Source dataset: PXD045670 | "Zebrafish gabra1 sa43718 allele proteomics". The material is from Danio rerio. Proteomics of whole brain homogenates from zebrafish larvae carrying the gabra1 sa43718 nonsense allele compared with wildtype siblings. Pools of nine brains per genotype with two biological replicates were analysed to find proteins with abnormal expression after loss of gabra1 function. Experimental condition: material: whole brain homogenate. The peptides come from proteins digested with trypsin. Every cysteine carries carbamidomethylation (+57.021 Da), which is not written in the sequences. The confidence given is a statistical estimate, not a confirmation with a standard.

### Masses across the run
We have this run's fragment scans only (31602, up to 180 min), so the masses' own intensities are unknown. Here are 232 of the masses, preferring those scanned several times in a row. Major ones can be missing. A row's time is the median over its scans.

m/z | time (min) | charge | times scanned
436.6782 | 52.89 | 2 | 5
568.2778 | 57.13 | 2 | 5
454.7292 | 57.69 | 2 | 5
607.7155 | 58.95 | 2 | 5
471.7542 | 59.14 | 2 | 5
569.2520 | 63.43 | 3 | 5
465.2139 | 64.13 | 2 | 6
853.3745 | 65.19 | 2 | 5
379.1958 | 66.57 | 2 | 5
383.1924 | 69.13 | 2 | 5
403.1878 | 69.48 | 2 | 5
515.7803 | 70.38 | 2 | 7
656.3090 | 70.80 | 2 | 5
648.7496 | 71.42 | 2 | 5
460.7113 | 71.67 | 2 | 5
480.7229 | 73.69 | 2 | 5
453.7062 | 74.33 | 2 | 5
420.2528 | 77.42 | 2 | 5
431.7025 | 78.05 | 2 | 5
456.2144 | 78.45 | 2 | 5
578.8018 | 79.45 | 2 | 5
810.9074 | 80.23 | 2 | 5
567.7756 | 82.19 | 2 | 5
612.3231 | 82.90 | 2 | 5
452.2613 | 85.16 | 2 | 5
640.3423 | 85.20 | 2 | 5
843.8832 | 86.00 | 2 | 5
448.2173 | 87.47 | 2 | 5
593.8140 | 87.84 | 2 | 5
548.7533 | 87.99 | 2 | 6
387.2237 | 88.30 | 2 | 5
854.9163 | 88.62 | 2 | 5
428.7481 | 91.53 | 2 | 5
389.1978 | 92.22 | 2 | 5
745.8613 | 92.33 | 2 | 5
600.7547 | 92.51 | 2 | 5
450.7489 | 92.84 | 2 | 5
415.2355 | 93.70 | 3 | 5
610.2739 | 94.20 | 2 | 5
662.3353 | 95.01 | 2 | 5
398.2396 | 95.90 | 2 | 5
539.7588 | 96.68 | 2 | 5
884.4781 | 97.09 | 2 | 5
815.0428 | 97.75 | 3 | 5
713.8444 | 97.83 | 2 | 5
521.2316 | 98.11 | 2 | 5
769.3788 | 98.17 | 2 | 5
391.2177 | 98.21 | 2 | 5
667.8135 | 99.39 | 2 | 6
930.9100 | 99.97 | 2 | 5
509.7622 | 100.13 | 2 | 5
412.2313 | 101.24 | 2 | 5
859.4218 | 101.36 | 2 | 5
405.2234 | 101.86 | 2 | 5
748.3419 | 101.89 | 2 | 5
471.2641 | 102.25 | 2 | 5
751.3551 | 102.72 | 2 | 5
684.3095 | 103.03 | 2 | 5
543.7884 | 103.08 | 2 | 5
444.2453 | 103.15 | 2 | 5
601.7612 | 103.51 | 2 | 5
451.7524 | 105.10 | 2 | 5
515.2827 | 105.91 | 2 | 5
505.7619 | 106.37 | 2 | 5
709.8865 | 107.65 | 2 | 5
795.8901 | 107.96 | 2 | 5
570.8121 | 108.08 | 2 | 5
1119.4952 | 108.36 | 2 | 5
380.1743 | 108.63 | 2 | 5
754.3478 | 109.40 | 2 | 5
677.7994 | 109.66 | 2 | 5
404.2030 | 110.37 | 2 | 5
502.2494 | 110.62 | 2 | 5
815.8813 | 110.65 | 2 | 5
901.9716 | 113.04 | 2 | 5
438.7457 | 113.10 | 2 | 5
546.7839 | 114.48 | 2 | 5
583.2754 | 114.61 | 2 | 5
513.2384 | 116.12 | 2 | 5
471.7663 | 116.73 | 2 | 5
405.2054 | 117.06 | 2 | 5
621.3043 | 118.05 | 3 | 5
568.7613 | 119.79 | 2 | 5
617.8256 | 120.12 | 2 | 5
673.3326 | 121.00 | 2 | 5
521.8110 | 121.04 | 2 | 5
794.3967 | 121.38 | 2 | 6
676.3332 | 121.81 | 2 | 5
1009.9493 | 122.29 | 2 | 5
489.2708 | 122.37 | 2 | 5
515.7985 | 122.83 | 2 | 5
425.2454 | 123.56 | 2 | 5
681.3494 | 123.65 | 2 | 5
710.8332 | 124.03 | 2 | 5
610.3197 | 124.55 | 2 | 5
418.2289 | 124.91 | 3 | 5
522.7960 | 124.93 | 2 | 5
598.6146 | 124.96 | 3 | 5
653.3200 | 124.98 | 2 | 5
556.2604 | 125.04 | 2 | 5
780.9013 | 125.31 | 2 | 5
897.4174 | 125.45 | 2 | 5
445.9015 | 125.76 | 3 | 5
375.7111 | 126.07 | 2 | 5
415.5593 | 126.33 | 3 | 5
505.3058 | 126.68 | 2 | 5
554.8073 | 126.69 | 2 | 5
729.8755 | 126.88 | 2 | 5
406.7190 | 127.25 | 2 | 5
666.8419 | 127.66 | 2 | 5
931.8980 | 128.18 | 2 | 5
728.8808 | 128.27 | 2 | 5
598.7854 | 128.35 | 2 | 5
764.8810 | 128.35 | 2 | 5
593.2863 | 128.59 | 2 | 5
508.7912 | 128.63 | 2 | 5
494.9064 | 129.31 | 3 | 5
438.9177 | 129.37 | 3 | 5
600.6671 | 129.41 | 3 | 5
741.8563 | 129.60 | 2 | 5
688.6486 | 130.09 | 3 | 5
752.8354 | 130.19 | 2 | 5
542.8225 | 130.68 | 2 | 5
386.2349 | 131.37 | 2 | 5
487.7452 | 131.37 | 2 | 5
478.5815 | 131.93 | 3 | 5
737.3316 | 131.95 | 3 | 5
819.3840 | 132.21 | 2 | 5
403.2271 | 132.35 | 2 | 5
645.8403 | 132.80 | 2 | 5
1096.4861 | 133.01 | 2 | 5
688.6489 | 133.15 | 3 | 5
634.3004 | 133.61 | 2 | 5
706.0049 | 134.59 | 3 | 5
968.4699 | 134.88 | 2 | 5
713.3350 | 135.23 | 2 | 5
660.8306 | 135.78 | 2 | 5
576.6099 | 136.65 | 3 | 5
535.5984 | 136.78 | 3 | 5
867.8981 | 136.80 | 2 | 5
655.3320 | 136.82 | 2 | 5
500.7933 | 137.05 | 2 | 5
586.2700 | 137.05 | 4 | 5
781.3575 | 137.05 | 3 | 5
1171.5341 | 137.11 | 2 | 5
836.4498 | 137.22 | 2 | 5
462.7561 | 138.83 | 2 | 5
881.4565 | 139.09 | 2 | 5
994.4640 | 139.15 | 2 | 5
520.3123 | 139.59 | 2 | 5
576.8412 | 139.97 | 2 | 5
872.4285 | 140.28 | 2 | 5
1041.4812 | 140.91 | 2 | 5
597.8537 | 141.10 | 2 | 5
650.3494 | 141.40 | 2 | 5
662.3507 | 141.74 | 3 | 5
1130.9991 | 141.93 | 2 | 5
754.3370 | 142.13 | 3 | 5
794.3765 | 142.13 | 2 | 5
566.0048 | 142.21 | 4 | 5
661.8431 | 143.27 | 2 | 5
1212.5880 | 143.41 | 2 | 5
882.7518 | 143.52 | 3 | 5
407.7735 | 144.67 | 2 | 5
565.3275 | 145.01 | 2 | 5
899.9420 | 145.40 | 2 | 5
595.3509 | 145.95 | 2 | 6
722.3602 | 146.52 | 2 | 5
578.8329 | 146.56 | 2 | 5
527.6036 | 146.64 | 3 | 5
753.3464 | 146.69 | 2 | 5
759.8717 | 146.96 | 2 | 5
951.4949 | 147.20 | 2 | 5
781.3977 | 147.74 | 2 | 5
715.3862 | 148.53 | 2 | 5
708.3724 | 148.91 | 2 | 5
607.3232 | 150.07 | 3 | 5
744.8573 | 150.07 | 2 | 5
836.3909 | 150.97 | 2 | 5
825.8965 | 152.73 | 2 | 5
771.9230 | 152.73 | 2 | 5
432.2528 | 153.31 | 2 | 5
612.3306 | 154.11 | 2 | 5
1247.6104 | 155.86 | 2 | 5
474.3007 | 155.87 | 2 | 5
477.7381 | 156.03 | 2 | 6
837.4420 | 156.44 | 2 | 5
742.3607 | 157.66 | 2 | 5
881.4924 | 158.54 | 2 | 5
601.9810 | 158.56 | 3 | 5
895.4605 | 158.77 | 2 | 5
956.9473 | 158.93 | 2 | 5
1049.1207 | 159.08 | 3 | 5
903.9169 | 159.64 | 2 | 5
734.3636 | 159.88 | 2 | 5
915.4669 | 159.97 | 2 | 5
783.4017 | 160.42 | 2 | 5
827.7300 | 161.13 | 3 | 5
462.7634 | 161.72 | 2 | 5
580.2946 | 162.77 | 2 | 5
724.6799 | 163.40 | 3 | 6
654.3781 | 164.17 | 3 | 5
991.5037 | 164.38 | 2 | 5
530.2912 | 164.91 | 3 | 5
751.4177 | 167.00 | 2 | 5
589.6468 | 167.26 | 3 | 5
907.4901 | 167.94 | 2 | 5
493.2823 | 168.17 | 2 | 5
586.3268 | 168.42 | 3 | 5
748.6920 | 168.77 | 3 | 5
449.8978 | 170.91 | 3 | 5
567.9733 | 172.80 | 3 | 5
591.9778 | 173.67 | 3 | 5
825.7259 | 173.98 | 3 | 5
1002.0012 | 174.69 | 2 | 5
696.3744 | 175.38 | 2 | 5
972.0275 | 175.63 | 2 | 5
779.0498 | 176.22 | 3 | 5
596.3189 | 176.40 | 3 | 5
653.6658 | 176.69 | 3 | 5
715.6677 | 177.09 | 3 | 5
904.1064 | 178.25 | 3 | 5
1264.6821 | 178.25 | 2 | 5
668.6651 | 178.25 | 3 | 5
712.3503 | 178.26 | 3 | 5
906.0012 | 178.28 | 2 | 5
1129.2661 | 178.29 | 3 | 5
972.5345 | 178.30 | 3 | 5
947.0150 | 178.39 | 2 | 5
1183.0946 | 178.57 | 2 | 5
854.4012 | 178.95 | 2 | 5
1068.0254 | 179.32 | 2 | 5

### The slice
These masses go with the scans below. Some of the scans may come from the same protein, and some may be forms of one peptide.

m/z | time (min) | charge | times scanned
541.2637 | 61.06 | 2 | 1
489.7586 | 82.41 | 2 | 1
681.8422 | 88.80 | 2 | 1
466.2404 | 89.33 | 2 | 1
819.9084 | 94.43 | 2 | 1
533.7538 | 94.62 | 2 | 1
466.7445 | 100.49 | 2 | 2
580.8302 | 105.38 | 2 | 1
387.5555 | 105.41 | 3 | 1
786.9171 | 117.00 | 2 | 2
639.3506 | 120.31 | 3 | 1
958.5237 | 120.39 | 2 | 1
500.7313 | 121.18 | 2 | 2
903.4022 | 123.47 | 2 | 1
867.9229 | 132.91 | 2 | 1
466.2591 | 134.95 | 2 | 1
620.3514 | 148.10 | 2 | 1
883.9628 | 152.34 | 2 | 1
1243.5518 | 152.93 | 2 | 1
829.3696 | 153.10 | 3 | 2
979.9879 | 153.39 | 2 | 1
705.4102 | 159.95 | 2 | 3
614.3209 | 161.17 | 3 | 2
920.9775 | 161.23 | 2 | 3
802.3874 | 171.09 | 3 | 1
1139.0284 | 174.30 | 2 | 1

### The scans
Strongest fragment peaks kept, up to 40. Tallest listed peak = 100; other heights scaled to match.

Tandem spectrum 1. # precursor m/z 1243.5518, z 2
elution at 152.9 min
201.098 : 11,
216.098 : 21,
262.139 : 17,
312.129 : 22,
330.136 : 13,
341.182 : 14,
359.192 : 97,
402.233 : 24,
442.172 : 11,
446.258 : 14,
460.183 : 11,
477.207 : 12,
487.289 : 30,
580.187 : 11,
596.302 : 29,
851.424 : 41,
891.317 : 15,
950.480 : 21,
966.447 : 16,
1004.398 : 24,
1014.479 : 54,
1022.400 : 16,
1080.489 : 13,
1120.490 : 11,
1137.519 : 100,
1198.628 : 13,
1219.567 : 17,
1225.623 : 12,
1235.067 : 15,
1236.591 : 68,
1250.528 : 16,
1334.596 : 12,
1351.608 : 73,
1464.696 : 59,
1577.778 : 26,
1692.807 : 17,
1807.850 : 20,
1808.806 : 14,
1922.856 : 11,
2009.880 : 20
Labelled peaks: int(SQ) 216.098 | y2 262.139 | b4-H2O 312.129 | b4 330.136 | y3-H2O 341.182 | y3 359.192 | b5-NH3 460.183 | b5 477.207 | y4 487.289 | y7 851.424 | b9-H2O 891.317 | y8 966.447 | b10-H2O 1004.398 | b10 1022.400 | y9 1080.489 | y10-NH3 1120.490 | y10 1137.519 | y11-NH3 1219.567 | y11 1236.591 | b12 1250.528 | y12-NH3 1334.596 | y12 1351.608 | y13 1464.696 | y14 1577.778 | y15 1692.807 | y16 1807.850 | y17 1922.856 | y18 2009.880
Best hit: GGSQFSDDDLLDVGNDNSYKPDK
How sure: 99%
Lower-ranked matches: nothing close
Protein: CD99 antigen-like protein 2 (cd99l2, A0A1D5NSB9)

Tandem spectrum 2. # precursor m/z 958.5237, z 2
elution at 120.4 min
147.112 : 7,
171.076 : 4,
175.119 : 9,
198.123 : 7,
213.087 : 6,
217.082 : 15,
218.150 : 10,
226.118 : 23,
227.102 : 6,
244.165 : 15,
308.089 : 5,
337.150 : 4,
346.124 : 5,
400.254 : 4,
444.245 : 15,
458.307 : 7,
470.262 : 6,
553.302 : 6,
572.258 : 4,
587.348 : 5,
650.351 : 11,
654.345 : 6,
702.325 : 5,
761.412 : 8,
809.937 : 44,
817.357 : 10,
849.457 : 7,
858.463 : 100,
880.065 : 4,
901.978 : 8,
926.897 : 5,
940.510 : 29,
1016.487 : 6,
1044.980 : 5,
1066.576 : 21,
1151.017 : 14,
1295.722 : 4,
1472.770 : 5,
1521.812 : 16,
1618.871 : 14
Labelled peaks: y1 147.112 | int(PE) 227.102 | y2 244.165 | y4 470.262 | int(PPPETK) 650.351 | y6 654.345 | y14 2+ 761.412 | y15 2+ 809.937 | y16-H2O 2+ 849.457 | y16 2+ 858.463 | y17 2+ 901.978 | y10 1066.576 | y12 1295.722 | y14 1521.812 | y15 1618.871
Best hit: ISPPPETKPTLTPSPEPK
How sure: 99%
Lower-ranked matches: nothing close
Protein: Si:dkeyp-77h1.4 (si:dkeyp-77h1.4, A0ACD6B6G4)

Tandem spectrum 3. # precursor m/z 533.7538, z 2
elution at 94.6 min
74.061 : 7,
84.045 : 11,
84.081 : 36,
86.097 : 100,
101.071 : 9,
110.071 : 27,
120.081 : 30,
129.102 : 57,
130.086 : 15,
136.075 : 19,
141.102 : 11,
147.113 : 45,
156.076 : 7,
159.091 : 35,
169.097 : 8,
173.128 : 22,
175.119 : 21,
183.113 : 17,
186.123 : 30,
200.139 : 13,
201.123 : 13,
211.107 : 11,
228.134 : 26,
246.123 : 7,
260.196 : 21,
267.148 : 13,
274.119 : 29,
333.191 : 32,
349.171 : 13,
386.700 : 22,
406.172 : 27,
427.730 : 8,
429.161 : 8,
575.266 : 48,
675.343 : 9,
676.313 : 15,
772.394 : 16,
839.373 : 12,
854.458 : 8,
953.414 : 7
Labelled peaks: immonium T 74.061 | immonium E-H2O 84.045 | immonium K-NH3 84.081 | immonium L/I 86.097 | y1-H2O 129.102 | y1-NH3 130.086 | immonium Y 136.075 | y1 147.113 | a2 200.139 | b2-NH3 211.107 | b2 228.134 | y3 349.171 | int(PESD) 429.161 | y5 575.266 | y6 676.313 | y7 839.373 | y8 953.414
Best hit: LNYTPESDK
How sure: 90%
Lower-ranked matches: nothing close
Protein: Si:dkeyp-77h1.4 (si:dkeyp-77h1.4, A0ACD6B6G4)

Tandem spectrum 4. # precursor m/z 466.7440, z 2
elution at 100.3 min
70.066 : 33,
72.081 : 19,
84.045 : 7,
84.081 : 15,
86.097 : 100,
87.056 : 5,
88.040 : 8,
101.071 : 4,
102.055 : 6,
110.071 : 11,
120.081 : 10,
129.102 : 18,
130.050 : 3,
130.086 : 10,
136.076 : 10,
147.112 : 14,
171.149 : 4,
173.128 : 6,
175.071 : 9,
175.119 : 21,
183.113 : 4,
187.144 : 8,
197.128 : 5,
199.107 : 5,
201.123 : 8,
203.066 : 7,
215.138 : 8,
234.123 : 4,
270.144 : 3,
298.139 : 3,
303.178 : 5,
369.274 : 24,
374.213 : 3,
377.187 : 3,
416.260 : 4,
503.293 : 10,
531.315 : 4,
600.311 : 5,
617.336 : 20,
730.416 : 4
Labelled peaks: immonium Q-NH3 84.045 | immonium L/I 86.097 | immonium N 87.056 | a1 88.040 | immonium Q 101.071 | int(SL-CO) 173.128 | a2 175.071 | y1 175.119 | int(SL-H2O) 183.113 | int(SL) 201.123 | b2 203.066 | b3-H2O 298.139 | y2 303.178 | y3 416.260 | y4 503.293 | y5-NH3 600.311 | y5 617.336 | y6 730.416
Best hit: DSLNSLQR
How sure: 99%
Lower-ranked matches: nothing close
Protein: Intersectin-1 (itsn1, A0A8M2BIP7)

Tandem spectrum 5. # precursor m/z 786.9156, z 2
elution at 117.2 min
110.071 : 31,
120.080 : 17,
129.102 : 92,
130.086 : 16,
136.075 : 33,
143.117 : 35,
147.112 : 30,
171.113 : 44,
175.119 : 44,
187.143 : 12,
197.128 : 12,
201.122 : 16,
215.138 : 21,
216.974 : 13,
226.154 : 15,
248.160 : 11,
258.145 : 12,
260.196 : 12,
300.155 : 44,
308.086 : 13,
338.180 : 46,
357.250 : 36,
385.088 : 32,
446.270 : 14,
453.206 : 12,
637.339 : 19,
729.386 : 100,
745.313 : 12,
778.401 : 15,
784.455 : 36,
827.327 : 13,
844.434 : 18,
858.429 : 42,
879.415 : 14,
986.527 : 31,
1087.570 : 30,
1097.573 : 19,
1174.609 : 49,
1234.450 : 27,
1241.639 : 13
Labelled peaks: a2 143.117 | b2 171.113 | y1 175.119 | int(SL) 201.122 | int(KE) 258.145 | b3 300.155 | y11 2+ 637.339 | y6 729.386 | parent-NH3 2+ 778.401 | b8 844.434 | y7 858.429 | y8 986.527 | y9 1087.570 | y10 1174.609
Best hit: GLEVSTKEPSLQER
How sure: 99%
Lower-ranked matches: nothing close
Protein: Si:dkeyp-77h1.4 (si:dkeyp-77h1.4, A0ACD6B6G4)

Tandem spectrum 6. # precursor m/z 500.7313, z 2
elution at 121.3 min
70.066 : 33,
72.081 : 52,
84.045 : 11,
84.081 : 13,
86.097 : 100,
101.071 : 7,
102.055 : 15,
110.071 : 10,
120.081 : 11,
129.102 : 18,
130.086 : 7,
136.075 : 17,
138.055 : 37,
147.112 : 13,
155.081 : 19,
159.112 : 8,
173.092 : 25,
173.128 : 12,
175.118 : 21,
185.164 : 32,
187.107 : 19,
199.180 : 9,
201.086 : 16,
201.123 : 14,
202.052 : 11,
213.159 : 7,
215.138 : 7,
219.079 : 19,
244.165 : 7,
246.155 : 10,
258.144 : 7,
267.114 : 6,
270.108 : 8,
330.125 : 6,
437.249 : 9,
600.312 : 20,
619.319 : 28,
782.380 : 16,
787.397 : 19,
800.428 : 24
Labelled peaks: immonium P 70.066 | immonium E-H2O 84.045 | immonium E 102.055 | immonium F 120.081 | immonium Y 136.075 | b2-CH4SO 155.081 | y1 175.118 | b2 219.079 | y2 246.155 | y5 619.319 | y6 782.380
Best hit: AM[+15.9949]YPFEAR
How sure: 99%
Lower-ranked matches: nothing close
Protein: Intersectin-1 (itsn1, A0A8M2BIP7)

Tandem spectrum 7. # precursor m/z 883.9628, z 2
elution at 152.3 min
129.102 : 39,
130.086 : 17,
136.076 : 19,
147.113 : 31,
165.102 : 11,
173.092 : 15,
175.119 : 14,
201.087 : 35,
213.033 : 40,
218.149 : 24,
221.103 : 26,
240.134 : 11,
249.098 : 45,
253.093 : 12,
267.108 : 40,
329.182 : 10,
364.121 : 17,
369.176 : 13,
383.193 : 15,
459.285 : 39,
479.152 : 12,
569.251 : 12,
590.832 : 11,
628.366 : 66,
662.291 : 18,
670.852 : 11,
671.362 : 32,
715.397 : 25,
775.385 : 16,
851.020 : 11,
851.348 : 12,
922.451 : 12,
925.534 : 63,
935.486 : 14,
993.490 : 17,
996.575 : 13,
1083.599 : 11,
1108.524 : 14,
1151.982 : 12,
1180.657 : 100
Labelled peaks: y1-H2O 129.102 | y1-NH3 130.086 | y1 147.113 | a2 173.092 | b2 201.087 | int(PGLD) 383.193 | b6-H2O 569.251 | y12 2+ 590.832 | y6 628.366 | y7 715.397 | y9 925.534 | y10 996.575 | y11 1083.599 | y12 1180.657
Best hit: AELGSEPSAPLSPGLDVK
How sure: 90%
Lower-ranked matches: nothing close
Protein: Si:dkeyp-77h1.4 (si:dkeyp-77h1.4, A0ACD6B6G4)

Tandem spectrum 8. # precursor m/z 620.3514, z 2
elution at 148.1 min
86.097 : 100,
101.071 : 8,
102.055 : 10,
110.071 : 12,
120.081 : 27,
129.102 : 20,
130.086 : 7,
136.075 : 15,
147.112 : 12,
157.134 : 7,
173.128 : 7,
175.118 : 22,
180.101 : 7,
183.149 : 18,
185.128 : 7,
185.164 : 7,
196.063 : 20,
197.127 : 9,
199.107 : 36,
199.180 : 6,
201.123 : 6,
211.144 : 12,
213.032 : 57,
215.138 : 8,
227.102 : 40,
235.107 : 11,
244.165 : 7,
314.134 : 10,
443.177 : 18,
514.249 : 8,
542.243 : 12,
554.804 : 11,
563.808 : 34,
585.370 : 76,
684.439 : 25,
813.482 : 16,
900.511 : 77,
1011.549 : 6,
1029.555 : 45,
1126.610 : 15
Labelled peaks: immonium L/I 86.097 | immonium E 102.055 | int(LS-CO) 173.128 | y1 175.118 | a2 183.149 | int(VP) 197.127 | int(PE-CO) 199.107 | int(LS) 201.123 | b2 211.144 | int(PE) 227.102 | int(PES) 314.134 | int(PESE) 443.177 | int(PESEV) 542.243 | y10-H2O 2+ 554.804 | y10 2+ 563.808 | y5 585.370 | y6 684.439 | y7 813.482 | y8 900.511 | y9-H2O 1011.549 | y9 1029.555 | y10 1126.610
Best hit: IPESEVPLSLR
How sure: 99%
Lower-ranked matches: nothing close
Protein: Intersectin-1 (itsn1, A0A8M2BIP7)

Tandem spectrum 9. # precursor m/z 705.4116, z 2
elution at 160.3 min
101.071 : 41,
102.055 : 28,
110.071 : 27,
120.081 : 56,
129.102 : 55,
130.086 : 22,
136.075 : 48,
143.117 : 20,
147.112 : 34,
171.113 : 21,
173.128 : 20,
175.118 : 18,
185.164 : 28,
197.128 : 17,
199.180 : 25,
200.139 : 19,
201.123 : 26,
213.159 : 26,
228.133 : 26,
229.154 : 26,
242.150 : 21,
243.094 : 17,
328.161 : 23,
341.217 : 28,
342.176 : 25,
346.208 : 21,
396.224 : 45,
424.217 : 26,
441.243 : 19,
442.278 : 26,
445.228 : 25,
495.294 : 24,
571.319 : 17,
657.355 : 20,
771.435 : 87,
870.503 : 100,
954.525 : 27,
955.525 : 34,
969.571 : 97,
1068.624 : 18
Labelled peaks: immonium E 102.055 | a2 143.117 | b2 171.113 | int(SL-CO) 173.128 | a3 200.139 | int(SL) 201.123 | b3 228.133 | y2 229.154 | int(GGNV) 328.161 | b4 342.176 | b5-NH3 424.217 | b5 441.243 | y4 442.278 | y5 571.319 | y7 771.435 | y8 870.503 | y9 969.571
Best hit: LGGNVVVSLEGRPL
How sure: 99%
Lower-ranked matches: nothing close
Protein: Cofilin 2 (Muscle) (cfl2, Q6NZW3)

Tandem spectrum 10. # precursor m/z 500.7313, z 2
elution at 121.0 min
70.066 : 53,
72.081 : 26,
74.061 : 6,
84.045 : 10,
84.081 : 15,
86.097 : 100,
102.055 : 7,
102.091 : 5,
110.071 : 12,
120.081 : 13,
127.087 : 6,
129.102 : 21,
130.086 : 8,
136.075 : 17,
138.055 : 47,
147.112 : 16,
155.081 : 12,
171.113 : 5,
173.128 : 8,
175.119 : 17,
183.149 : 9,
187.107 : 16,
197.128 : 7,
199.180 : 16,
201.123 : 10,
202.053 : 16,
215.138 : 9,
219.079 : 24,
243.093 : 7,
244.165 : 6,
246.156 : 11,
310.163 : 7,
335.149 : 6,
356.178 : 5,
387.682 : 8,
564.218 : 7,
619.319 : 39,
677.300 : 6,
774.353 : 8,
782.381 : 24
Same precursor as scan 6 and at about the same time. Recurring here: scan 6's b2, y1, y2, y5 and y6.
Labelled peaks: immonium P 70.066 | immonium E-H2O 84.045 | immonium E 102.055 | immonium F 120.081 | immonium Y 136.075 | b2-CH4SO 155.081 | y1 175.119 | b2 219.079 | y2 246.156 | y5 2+ 310.163 | y5 619.319 | y6 782.381
Best hit: AM[+15.9949]YPFEAR
How sure: 99%
Lower-ranked matches: nothing close
Protein: Intersectin-1 (itsn1, A0A8M2BIP7)

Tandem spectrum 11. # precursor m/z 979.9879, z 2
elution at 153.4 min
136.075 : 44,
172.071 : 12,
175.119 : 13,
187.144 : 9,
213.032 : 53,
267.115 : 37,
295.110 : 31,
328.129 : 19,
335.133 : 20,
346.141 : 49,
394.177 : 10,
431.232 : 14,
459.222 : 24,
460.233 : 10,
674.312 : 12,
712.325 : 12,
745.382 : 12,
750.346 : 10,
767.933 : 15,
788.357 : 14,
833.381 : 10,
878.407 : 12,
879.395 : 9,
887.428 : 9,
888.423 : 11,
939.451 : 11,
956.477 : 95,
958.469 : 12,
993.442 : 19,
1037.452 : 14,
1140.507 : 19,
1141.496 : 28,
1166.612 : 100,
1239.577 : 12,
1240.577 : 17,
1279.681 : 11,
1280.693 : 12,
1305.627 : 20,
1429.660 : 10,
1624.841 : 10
Labelled peaks: immonium Y 136.075 | b2 172.071 | int(PTM[+15.9949]-H2O) 328.129 | b3 335.133 | int(PTM[+15.9949]) 346.141 | int(PTM[+15.9949]I) 459.222 | y7 745.382 | y9-NH3 939.451 | y9 956.477 | y11 1166.612 | y15 1624.841
Best hit: NGYPTM[+15.9949]IPIPNNNAELGK
How sure: 90%
Lower-ranked matches: nothing close
Protein: Metalloendopeptidase (c6ast4, Q4QRC8)

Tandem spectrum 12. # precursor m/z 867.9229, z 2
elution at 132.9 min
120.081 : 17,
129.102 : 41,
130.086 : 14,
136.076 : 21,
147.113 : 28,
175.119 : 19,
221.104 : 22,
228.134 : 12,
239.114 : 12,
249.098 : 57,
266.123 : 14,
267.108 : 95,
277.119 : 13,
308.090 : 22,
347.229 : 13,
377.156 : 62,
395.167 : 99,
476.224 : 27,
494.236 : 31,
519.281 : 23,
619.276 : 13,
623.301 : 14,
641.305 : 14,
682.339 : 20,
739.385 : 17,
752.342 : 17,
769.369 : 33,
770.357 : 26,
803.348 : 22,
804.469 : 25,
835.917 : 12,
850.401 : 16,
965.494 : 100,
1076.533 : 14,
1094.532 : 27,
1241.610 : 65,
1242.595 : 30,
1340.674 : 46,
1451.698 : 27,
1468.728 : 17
Labelled peaks: immonium F 120.081 | y1-H2O 129.102 | y1-NH3 130.086 | immonium Y 136.076 | y1 147.113 | int(QV) 228.134 | a2 239.114 | b2-H2O 249.098 | int(HQ) 266.123 | b2 267.108 | int(FE) 277.119 | y3 347.229 | b3-H2O 377.156 | b3 395.167 | b4-H2O 476.224 | b4 494.236 | y5 519.281 | int(PVSYGD) 619.276 | b5-H2O 623.301 | b5 641.305 | y6 682.339 | b6-H2O 752.342 | y7 769.369 | y9 965.494 | y10-H2O 1076.533 | y10 1094.532 | y11 1241.610 | y12 1340.674 | y13-NH3 1451.698 | y13 1468.728
Best hit: EHQVFEPVSYGDTVK
How sure: 99%
Lower-ranked matches: nothing close
Protein: Si:dkeyp-77h1.4 (si:dkeyp-77h1.4, A0ACD6B6G4)

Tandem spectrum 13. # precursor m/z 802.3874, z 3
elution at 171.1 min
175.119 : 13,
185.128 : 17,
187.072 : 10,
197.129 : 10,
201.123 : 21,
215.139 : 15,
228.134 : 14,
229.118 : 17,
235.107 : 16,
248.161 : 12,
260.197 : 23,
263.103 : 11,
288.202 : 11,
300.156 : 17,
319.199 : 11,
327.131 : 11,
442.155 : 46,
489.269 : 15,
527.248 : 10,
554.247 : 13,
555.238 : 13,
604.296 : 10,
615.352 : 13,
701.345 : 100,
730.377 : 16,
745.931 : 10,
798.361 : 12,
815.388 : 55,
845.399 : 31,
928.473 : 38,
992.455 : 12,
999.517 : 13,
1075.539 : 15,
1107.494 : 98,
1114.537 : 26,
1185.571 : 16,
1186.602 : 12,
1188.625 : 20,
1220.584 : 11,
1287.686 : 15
Labelled peaks: int(LA) 185.128 | int(AD) 187.072 | int(LD-CO) 201.123 | int(LN) 228.134 | int(LD) 229.118 | int(DF-CO) 235.107 | y2 260.197 | int(DF) 263.103 | int(DLA) 300.156 | int(NPD) 327.131 | int(PDND) 442.155 | y4 489.269 | b10 2+ 554.247 | int(PDNDI) 555.238 | y5 604.296 | b6 615.352 | y6 701.345 | b7 730.377 | y7-NH3 798.361 | y7 815.388 | b8 845.399 | y8 928.473 | b9 992.455 | y9 999.517 | b10 1107.494 | y10 1114.537 | y11 1185.571 | b11 1220.584
Best hit: KTQSGLDDFDLADALNPDNDIK
How sure: 99%
Lower-ranked matches: nothing close
Protein: CD99 antigen-like protein 2 (cd99l2, A0A1D5NSB9)

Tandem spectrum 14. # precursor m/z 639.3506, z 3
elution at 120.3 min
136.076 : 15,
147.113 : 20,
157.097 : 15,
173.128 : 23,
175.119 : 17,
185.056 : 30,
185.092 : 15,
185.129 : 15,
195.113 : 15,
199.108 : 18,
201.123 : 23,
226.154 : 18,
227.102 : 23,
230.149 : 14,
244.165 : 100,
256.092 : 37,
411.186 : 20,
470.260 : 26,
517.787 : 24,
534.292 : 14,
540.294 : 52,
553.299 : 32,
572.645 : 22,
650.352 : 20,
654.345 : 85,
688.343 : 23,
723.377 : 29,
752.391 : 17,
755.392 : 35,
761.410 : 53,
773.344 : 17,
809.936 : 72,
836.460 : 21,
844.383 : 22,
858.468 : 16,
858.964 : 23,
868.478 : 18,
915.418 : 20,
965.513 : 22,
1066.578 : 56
The same neutral mass as scan 2, in a different charge state and at about the same time. Recurring here: that scan's y1, y2, y4, y6, y10, y14 2+, y15 2+ and y16 2+.
Labelled peaks: y1 147.113 | int(SP-CO) 157.097 | a2 173.128 | int(SP) 185.092 | int(PP) 195.113 | int(PT) 199.108 | b2 201.123 | y2-H2O 226.154 | int(PE) 227.102 | int(TK) 230.149 | y2 244.165 | int(PSPE) 411.186 | y4 470.260 | y15 3+ 540.294 | int(PPETK) 553.299 | y16 3+ 572.645 | int(PPPETK) 650.352 | y6 654.345 | y7 755.392 | y14 2+ 761.410 | y15 2+ 809.936 | y16 2+ 858.468 | y16 2+ isotope 858.964 | y8 868.478 | y10 1066.578
Best hit: ISPPPETKPTLTPSPEPK
How sure: 99%
Lower-ranked matches: nothing close
Protein: Si:dkeyp-77h1.4 (si:dkeyp-77h1.4, A0ACD6B6G4)

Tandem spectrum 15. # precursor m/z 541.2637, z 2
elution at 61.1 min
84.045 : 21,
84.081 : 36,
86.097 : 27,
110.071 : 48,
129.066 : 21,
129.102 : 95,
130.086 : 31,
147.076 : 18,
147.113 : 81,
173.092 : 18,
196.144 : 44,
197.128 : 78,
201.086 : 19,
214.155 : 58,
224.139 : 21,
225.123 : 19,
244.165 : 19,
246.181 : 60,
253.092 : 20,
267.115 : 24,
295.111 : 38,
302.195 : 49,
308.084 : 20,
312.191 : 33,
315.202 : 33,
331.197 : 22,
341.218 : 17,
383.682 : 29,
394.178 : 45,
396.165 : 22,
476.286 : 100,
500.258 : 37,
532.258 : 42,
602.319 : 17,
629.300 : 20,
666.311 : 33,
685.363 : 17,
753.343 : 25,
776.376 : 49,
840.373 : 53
Labelled peaks: immonium E-H2O 84.045 | immonium K-NH3 84.081 | immonium L/I 86.097 | y1-H2O 129.102 | y1-NH3 130.086 | y1 147.113 | a2 214.155 | b2-H2O 224.139 | b2-NH3 225.123 | y2 246.181 | parent-H2O 2+ 532.258 | y6 666.311 | y7 753.343 | y8-CH4SO 776.376 | y8 840.373
Best hit: QLSSGM[+15.9949]SEVK
How sure: 99%
Lower-ranked matches: nothing close
Protein: Heat shock protein beta-1 (hspb1, A4VAK4)

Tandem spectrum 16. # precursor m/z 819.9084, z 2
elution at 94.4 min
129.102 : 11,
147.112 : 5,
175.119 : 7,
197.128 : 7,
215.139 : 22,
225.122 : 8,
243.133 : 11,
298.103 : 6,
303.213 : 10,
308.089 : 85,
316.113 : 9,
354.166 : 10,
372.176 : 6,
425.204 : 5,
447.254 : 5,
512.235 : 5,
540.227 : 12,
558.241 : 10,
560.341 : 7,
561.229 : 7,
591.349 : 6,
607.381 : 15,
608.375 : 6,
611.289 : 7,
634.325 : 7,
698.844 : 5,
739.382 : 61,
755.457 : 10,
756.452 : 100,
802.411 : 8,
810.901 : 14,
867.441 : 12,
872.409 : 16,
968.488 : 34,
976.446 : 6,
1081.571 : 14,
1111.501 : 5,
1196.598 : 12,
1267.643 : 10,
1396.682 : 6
Labelled peaks: y1-H2O 129.102 | y1 147.112 | a2 215.139 | b2-H2O 225.122 | b2 243.133 | int(EAD-H2O) 298.103 | y2 303.213 | int(EAD) 316.113 | b3-H2O 354.166 | b3 372.176 | b4-H2O 425.204 | b5-H2O 540.227 | b5 558.241 | b11 2+ 611.289 | y11 2+ 634.325 | y12 2+ 698.844 | y6 739.382 | parent-H2O 2+ 810.901 | y7 867.441 | y8 968.488 | y9 1081.571 | y10 1196.598 | y11 1267.643 | y12 1396.682
Best hit: ELEADITQPSHDRK
How sure: 99%
Lower-ranked matches: nothing close
Protein: Intersectin-1 (itsn1, A0A8M2BIP7)

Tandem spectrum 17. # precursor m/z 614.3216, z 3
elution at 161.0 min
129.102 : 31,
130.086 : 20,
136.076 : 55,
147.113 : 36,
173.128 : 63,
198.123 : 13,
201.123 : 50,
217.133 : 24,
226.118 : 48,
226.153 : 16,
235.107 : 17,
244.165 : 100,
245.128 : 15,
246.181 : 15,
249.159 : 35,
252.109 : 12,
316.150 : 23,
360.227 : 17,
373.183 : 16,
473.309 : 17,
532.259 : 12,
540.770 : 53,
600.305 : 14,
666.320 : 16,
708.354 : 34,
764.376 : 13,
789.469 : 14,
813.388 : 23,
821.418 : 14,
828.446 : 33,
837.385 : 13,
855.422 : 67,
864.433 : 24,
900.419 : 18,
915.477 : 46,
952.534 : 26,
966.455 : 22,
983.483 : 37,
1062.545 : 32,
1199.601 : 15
Labelled peaks: y1-H2O 129.102 | y1-NH3 130.086 | y1 147.113 | a2 173.128 | b2 201.123 | int(FS) 235.107 | y2 246.181 | int(NH) 252.109 | int(SLD) 316.150 | y3 360.227 | y4 473.309 | y10 2+ 600.305 | y13 2+ 764.376 | y7 828.446 | y15-H2O 2+ 855.422 | y15 2+ 864.433 | y8 915.477 | y9 1062.545 | y10 1199.601
Best hit: ISLDVNHFSPEELNVK
How sure: 99%
Lower-ranked matches: nothing close
Protein: Heat shock protein beta-1 (hspb1, A4VAK4)

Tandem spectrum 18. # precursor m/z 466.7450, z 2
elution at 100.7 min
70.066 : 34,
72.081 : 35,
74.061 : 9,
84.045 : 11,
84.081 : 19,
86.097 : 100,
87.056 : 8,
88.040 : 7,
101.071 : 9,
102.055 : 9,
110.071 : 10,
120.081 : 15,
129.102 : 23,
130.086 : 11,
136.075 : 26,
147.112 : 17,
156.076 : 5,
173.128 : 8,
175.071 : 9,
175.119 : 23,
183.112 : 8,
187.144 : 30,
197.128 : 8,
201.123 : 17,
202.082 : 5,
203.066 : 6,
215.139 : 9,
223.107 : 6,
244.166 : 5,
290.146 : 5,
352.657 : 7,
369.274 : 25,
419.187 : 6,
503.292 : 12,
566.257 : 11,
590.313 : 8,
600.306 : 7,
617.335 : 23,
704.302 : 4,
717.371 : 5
Same precursor as scan 4 and at about the same time. The peaks in common include scan 4's b2, y1, y4 and y5.
Labelled peaks: immonium Q-NH3 84.045 | immonium L/I 86.097 | immonium N 87.056 | a1 88.040 | immonium Q 101.071 | a2 175.071 | y1 175.119 | b2 203.066 | y4 503.292 | y5-NH3 600.306 | y5 617.335
Best hit: DSLNSLQR
How sure: 99%
Lower-ranked matches: nothing close
Protein: Intersectin-1 (itsn1, A0A8M2BIP7)

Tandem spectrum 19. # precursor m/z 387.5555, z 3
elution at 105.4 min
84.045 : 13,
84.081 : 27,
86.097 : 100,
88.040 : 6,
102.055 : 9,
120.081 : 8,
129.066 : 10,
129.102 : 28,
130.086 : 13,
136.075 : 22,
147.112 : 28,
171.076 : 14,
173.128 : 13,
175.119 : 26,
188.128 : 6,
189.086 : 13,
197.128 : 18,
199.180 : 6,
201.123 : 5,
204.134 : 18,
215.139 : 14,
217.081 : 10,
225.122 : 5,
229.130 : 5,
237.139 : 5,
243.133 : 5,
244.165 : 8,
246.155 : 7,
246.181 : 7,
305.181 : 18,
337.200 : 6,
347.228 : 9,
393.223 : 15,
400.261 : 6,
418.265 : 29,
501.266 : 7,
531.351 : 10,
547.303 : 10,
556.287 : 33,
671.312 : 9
Labelled peaks: immonium E-H2O 84.045 | immonium K-NH3 84.081 | immonium L/I 86.097 | immonium D 88.040 | immonium E 102.055 | y1-H2O 129.102 | y1-NH3 130.086 | y1 147.112 | y4-NH3 2+ 201.123 | y2 204.134 | y3 305.181 | y4 418.265 | b5 501.266 | y5 547.303
Best hit: TKDGVLEITGK
How sure: 99%
Lower-ranked matches: nothing close
Protein: Heat shock protein beta-1 (hspb1, A4VAK4)

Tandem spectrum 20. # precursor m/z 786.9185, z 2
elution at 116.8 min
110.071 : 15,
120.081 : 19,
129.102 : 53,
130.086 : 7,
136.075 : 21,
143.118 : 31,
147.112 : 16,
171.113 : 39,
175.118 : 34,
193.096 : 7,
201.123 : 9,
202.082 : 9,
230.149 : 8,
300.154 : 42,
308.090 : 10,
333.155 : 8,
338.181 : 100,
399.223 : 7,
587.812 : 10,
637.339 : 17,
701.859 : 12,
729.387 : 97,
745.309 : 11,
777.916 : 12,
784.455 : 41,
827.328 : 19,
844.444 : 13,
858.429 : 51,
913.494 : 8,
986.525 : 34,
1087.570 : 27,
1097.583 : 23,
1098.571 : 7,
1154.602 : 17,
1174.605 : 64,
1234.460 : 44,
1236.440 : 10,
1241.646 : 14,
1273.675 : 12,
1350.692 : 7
The same precursor as scan 5 and at about the same time. Recurring here: that scan's b8, y1, y6, y7, y8, y9, y10 and y11 2+.
Labelled peaks: a2 143.118 | b2 171.113 | y1 175.118 | int(SL) 201.123 | int(TK) 230.149 | b3 300.154 | b4 399.223 | y11 2+ 637.339 | y12 2+ 701.859 | y6 729.387 | b8 844.444 | y7 858.429 | y8 986.525 | y9 1087.570 | y10 1174.605 | y11 1273.675
Best hit: GLEVSTKEPSLQER
How sure: 99%
Lower-ranked matches: nothing close
Protein: Si:dkeyp-77h1.4 (si:dkeyp-77h1.4, A0ACD6B6G4)

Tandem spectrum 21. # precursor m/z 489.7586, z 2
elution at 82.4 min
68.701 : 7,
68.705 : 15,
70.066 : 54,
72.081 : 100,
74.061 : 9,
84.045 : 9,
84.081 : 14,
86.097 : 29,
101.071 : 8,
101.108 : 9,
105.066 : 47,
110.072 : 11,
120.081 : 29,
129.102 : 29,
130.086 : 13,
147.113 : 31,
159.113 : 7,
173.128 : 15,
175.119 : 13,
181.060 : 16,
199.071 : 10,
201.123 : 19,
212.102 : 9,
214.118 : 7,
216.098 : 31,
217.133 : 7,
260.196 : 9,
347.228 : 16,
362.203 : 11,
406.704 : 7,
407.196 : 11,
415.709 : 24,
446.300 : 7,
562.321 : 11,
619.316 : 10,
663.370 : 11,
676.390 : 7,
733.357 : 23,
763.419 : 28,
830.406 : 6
Labelled peaks: immonium V 72.081 | immonium T 74.061 | immonium E-H2O 84.045 | immonium K-NH3 84.081 | immonium L/I 86.097 | immonium Q 101.071 | immonium K 101.108 | y1-H2O 129.102 | y1-NH3 130.086 | y1 147.113 | b2-NH3 199.071 | b2 216.098 | y2 260.196 | y3 347.228 | y4 446.300 | y6 676.390 | y7 763.419
Best hit: SQSTEVSIK
How sure: 99%
Lower-ranked matches: nothing close
Protein: Si:dkeyp-77h1.4 (si:dkeyp-77h1.4, A0ACD6B6G4)

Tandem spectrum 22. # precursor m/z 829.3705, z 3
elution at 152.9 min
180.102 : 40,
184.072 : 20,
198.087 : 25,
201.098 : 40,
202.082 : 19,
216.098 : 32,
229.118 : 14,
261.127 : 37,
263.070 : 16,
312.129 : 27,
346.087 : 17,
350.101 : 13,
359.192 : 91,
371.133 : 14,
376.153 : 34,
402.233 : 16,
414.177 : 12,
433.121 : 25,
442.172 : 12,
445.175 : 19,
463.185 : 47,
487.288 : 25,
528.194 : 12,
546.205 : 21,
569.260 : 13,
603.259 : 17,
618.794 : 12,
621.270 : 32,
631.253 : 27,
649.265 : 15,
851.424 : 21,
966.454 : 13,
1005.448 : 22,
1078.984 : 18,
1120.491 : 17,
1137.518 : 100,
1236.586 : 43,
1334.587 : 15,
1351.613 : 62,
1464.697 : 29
The same neutral mass as scan 1, at another charge and at about the same time. Shared peaks include scan 1's y3, y4, y7, y8, y10, y11, y12 and y13.
Labelled peaks: y3 2+ 180.102 | b3-H2O 184.072 | int(SQ-H2O) 198.087 | b3 202.082 | int(SQ) 216.098 | int(DL) 229.118 | b4-H2O 312.129 | int(DDD) 346.087 | y3 359.192 | int(SDDD) 433.121 | y4 487.288 | y10 2+ 569.260 | y11 2+ 618.794 | y7 851.424 | y8 966.454 | y18 2+ 1005.448 | y19 2+ 1078.984 | y10-NH3 1120.491 | y10 1137.518 | y11 1236.586 | y12-NH3 1334.587 | y12 1351.613 | y13 1464.697
Best hit: GGSQFSDDDLLDVGNDNSYKPDK
How sure: 99%
Lower-ranked matches: nothing close
Protein: CD99 antigen-like protein 2 (cd99l2, A0A1D5NSB9)

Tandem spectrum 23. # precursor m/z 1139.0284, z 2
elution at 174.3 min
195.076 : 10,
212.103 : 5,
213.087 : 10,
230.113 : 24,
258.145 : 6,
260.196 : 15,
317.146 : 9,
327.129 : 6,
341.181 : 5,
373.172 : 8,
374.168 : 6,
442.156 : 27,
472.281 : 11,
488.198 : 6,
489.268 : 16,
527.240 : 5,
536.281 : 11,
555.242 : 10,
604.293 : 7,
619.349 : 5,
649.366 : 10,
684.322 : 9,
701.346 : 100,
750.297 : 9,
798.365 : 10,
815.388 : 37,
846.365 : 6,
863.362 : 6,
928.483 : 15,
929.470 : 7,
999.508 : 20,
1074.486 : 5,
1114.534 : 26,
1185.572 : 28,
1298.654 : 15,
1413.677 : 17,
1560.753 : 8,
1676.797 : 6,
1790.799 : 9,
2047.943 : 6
Compared with scan 13, the neutral mass is about 128.10 Da lighter. Shared peaks include scan 13's y2, y4, y5, y6, y7, y9, y10 and y11.
Labelled peaks: b2-H2O 212.103 | b2-NH3 213.087 | b2 230.113 | int(SGL) 258.145 | y2 260.196 | b3 317.146 | int(NPD) 327.129 | int(SGLD) 373.172 | b4 374.168 | int(PDND) 442.156 | y4 489.268 | int(PDNDI) 555.242 | y5 604.293 | y6-NH3 684.322 | y6 701.346 | y7-NH3 798.365 | y7 815.388 | b8-H2O 846.365 | y9 999.508 | y10 1114.534 | y11 1185.572 | y12 1298.654 | y13 1413.677 | y14 1560.753 | y16 1790.799 | y19 2047.943
Best hit: TQSGLDDFDLADALNPDNDIK
How sure: 99%
Lower-ranked matches: nothing close
Protein: CD99 antigen-like protein 2 (cd99l2, A0A1D5NSB9)

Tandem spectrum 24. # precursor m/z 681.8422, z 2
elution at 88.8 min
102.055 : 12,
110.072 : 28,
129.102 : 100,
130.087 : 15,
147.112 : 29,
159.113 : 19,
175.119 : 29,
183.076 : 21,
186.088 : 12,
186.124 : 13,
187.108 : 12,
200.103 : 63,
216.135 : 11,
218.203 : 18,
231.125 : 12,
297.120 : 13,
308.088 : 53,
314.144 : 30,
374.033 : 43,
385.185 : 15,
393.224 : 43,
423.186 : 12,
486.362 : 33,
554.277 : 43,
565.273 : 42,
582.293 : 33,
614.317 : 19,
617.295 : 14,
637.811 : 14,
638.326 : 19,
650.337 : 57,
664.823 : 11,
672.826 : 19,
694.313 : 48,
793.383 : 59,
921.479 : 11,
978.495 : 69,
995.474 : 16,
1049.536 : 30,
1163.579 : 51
Labelled peaks: immonium E 102.055 | y1 175.119 | b2-NH3 183.076 | int(NA) 186.088 | int(GK) 186.124 | b2 200.103 | b3-NH3 297.120 | b3 314.144 | b4 385.185 | y3 393.224 | y5 565.273 | y11 2+ 582.293 | y12-NH3 2+ 637.811 | y6 694.313 | y7 793.383 | y8 921.479 | y9 978.495 | y10 1049.536 | y11 1163.579
Best hit: AQNAGKVEGDAFR
How sure: 99%
Lower-ranked matches: nothing close
Protein: Si:dkeyp-77h1.4 (si:dkeyp-77h1.4, A0ACD6B6G4)

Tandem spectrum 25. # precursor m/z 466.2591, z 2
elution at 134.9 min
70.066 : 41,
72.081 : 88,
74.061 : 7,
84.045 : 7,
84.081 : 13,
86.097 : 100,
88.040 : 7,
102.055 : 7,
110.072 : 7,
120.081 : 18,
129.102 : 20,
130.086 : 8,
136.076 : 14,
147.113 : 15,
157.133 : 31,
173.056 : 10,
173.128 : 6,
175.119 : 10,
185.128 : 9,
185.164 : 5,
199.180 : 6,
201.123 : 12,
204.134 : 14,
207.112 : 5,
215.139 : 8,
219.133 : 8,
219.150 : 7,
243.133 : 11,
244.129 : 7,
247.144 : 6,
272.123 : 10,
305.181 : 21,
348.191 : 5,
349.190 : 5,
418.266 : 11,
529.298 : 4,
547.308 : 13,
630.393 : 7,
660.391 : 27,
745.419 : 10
Against scan 19, the neutral mass is about 229.14 Da lighter. Shared peaks include scan 19's y1, y2, y3, y4 and y5. Shifted by that mass: that scan's b5 to 272.123 (b3 here).
Labelled peaks: immonium V 72.081 | immonium T 74.061 | immonium E-H2O 84.045 | immonium K-NH3 84.081 | immonium L/I 86.097 | a1 88.040 | immonium E 102.055 | y1-H2O 129.102 | y1-NH3 130.086 | y1 147.113 | b2 173.056 | y4-NH3 2+ 201.123 | y2 204.134 | int(IT) 215.139 | int(LE) 243.133 | a3 244.129 | b3 272.123 | y3 305.181 | y4 418.266 | y5-H2O 529.298 | y5 547.308 | y6 660.391
Best hit: DGVLEITGK
How sure: 99%
Lower-ranked matches: nothing close
Protein: Heat shock protein beta-1 (hspb1, A4VAK4)

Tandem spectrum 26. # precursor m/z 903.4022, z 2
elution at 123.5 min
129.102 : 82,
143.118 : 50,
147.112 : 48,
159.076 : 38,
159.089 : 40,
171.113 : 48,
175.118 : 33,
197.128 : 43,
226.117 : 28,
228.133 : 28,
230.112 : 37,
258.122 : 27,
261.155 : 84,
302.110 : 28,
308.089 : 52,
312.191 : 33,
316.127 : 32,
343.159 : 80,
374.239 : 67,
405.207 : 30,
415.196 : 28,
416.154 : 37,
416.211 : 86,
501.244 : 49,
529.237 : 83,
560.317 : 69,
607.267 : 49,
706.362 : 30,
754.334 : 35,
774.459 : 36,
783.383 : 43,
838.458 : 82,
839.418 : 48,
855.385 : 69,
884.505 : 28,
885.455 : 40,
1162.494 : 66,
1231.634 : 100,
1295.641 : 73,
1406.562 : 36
Labelled peaks: y1-H2O 129.102 | a2 143.118 | y1 147.112 | b2 171.113 | int(TGA) 230.112 | y4 405.207 | y6 607.267 | y7 754.334 | y8 855.385 | y11 1162.494 | y13 1406.562
Best hit: AVTGADEGSYTFSDSNGK
How sure: 90%
Lower-ranked matches: nothing close
Protein: Si:dkeyp-77h1.4 (si:dkeyp-77h1.4, A0ACD6B6G4)

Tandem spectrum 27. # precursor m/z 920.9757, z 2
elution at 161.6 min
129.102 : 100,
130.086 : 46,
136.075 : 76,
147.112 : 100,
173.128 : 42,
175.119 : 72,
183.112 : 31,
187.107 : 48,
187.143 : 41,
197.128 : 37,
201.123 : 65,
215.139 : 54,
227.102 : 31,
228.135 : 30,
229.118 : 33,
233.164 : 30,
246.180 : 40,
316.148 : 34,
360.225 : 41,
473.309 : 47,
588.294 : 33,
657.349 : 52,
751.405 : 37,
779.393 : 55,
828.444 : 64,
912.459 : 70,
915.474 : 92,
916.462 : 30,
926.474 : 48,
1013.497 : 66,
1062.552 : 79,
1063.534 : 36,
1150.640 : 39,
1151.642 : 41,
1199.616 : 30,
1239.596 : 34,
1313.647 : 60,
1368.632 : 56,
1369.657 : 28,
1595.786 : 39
The same neutral mass as scan 17, in a different charge state. The peaks in common include that scan's y1, y2, y3, y4, y7, y8, y9 and y10.
Labelled peaks: y1-H2O 129.102 | y1-NH3 130.086 | y1 147.112 | a2 173.128 | b2-H2O 183.112 | b2 201.123 | int(PE) 227.102 | int(LN) 228.135 | int(LD) 229.118 | y2 246.180 | int(SLD) 316.148 | y3 360.225 | y4 473.309 | a7 751.405 | b7 779.393 | y7 828.444 | parent-NH3 2+ 912.459 | y8 915.474 | b8 926.474 | b9 1013.497 | y9 1062.552 | y10 1199.616 | b11 1239.596 | y11 1313.647 | b12 1368.632 | b14 1595.786
Best hit: ISLDVNHFSPEELNVK
How sure: 99%
Lower-ranked matches: nothing close
Protein: Heat shock protein beta-1 (hspb1, A4VAK4)

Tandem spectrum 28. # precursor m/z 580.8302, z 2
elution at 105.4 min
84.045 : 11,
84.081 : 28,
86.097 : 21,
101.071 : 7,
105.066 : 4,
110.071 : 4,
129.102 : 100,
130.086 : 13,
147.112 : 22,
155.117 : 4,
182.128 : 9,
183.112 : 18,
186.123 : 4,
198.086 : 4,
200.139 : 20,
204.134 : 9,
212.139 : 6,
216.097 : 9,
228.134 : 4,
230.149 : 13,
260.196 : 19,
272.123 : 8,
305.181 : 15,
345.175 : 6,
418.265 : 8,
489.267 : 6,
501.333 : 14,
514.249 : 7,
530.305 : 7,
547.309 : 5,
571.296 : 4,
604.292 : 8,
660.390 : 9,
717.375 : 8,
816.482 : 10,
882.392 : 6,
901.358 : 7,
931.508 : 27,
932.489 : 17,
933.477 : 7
The same neutral mass as scan 19, at another charge and at about the same time. Shared peaks include that scan's y1, y2, y3, y4 and y5.
Labelled peaks: immonium E-H2O 84.045 | immonium K-NH3 84.081 | immonium L/I 86.097 | y1-H2O 129.102 | y1-NH3 130.086 | y1 147.112 | y2-H2O 186.123 | y2 204.134 | b2-H2O 212.139 | b2 230.149 | int(DGV) 272.123 | y3 305.181 | b3 345.175 | y4 418.265 | y10 2+ 530.305 | y5 547.309 | y6 660.390 | y8 816.482 | y9 931.508
Best hit: TKDGVLEITGK
How sure: 99%
Lower-ranked matches: nothing close
Protein: Heat shock protein beta-1 (hspb1, A4VAK4)

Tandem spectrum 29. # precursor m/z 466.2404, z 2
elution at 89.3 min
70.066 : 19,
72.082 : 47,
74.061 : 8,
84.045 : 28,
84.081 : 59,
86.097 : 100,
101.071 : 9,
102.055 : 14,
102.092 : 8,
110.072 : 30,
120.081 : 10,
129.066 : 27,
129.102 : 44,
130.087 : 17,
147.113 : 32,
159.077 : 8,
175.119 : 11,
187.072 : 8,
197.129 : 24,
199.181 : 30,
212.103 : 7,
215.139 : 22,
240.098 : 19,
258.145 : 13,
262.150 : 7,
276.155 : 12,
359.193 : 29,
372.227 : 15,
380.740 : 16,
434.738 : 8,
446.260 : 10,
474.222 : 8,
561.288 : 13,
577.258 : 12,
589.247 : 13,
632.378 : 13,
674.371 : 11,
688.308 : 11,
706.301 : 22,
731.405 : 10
Labelled peaks: immonium V 72.082 | immonium E-H2O 84.045 | immonium K-NH3 84.081 | immonium L/I 86.097 | immonium Q 101.071 | a1 102.055 | y1-H2O 129.102 | y1-NH3 130.087 | y1 147.113 | b2-H2O 240.098 | y2-H2O 258.145 | y2 276.155 | y4 446.260 | y5 561.288 | y6 674.371
Best hit: EQLDAVEK
How sure: 99%
Lower-ranked matches: nothing close
Protein: Intersectin-1 (itsn1, A0A8M2BIP7)

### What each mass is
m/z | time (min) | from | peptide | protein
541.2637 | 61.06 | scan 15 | QLSSGM[+15.9949]SEVK | hspb1
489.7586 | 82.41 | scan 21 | SQSTEVSIK | si:dkeyp-77h1.4
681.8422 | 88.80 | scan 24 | AQNAGKVEGDAFR | si:dkeyp-77h1.4
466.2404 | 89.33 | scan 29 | EQLDAVEK | itsn1
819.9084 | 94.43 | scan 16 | ELEADITQPSHDRK | itsn1
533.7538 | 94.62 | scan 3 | LNYTPESDK | si:dkeyp-77h1.4
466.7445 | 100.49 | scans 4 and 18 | DSLNSLQR | itsn1
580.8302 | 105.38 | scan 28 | TKDGVLEITGK | hspb1
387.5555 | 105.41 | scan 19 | TKDGVLEITGK | hspb1
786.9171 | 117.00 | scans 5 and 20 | GLEVSTKEPSLQER | si:dkeyp-77h1.4
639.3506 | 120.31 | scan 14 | ISPPPETKPTLTPSPEPK | si:dkeyp-77h1.4
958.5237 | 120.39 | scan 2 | ISPPPETKPTLTPSPEPK | si:dkeyp-77h1.4
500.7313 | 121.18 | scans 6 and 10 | AM[+15.9949]YPFEAR | itsn1
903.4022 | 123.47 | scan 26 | AVTGADEGSYTFSDSNGK | si:dkeyp-77h1.4
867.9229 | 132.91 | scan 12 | EHQVFEPVSYGDTVK | si:dkeyp-77h1.4
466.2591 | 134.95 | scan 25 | DGVLEITGK | hspb1
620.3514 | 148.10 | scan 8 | IPESEVPLSLR | itsn1
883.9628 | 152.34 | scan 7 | AELGSEPSAPLSPGLDVK | si:dkeyp-77h1.4
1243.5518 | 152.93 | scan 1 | GGSQFSDDDLLDVGNDNSYKPDK | cd99l2
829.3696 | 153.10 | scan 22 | GGSQFSDDDLLDVGNDNSYKPDK | cd99l2
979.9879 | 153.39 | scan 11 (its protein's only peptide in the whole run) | NGYPTM[+15.9949]IPIPNNNAELGK | c6ast4 (rests on one peptide)
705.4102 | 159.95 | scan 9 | LGGNVVVSLEGRPL | cfl2
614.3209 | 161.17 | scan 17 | ISLDVNHFSPEELNVK | hspb1
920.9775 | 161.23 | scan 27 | ISLDVNHFSPEELNVK | hspb1
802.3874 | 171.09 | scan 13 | KTQSGLDDFDLADALNPDNDIK | cd99l2
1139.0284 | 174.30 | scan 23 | TQSGLDDFDLADALNPDNDIK | cd99l2

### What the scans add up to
- Scans 1, 13, 22 and 23: 3 peptides of CD99 antigen-like protein 2 (cd99l2, A0A1D5NSB9). These scans cover residues 114-135 and 162-184 of its 289 residues.
- Scans 2, 3, 5, 7, 12, 14, 20, 21, 24 and 26: 8 peptides of Si:dkeyp-77h1.4 (si:dkeyp-77h1.4, A0ACD6B6G4). These scans cover residues 185-202, 213-227, 239-247, 355-367, 394-416, 532-549 and 668-685 of its 731 residues.
- Scans 4, 6, 8, 10, 16, 18 and 29: 5 peptides of Intersectin-1 (itsn1, A0A8M2BIP7). These scans cover residues 562-569, 583-590, 623-636, 734-741 and 791-801 of its 1751 residues.
- Scans 15, 17, 19, 25, 27 and 28: 4 peptides of Heat shock protein beta-1 (hspb1, A4VAK4). These scans cover residues 87-96 and 104-130 of its 199 residues.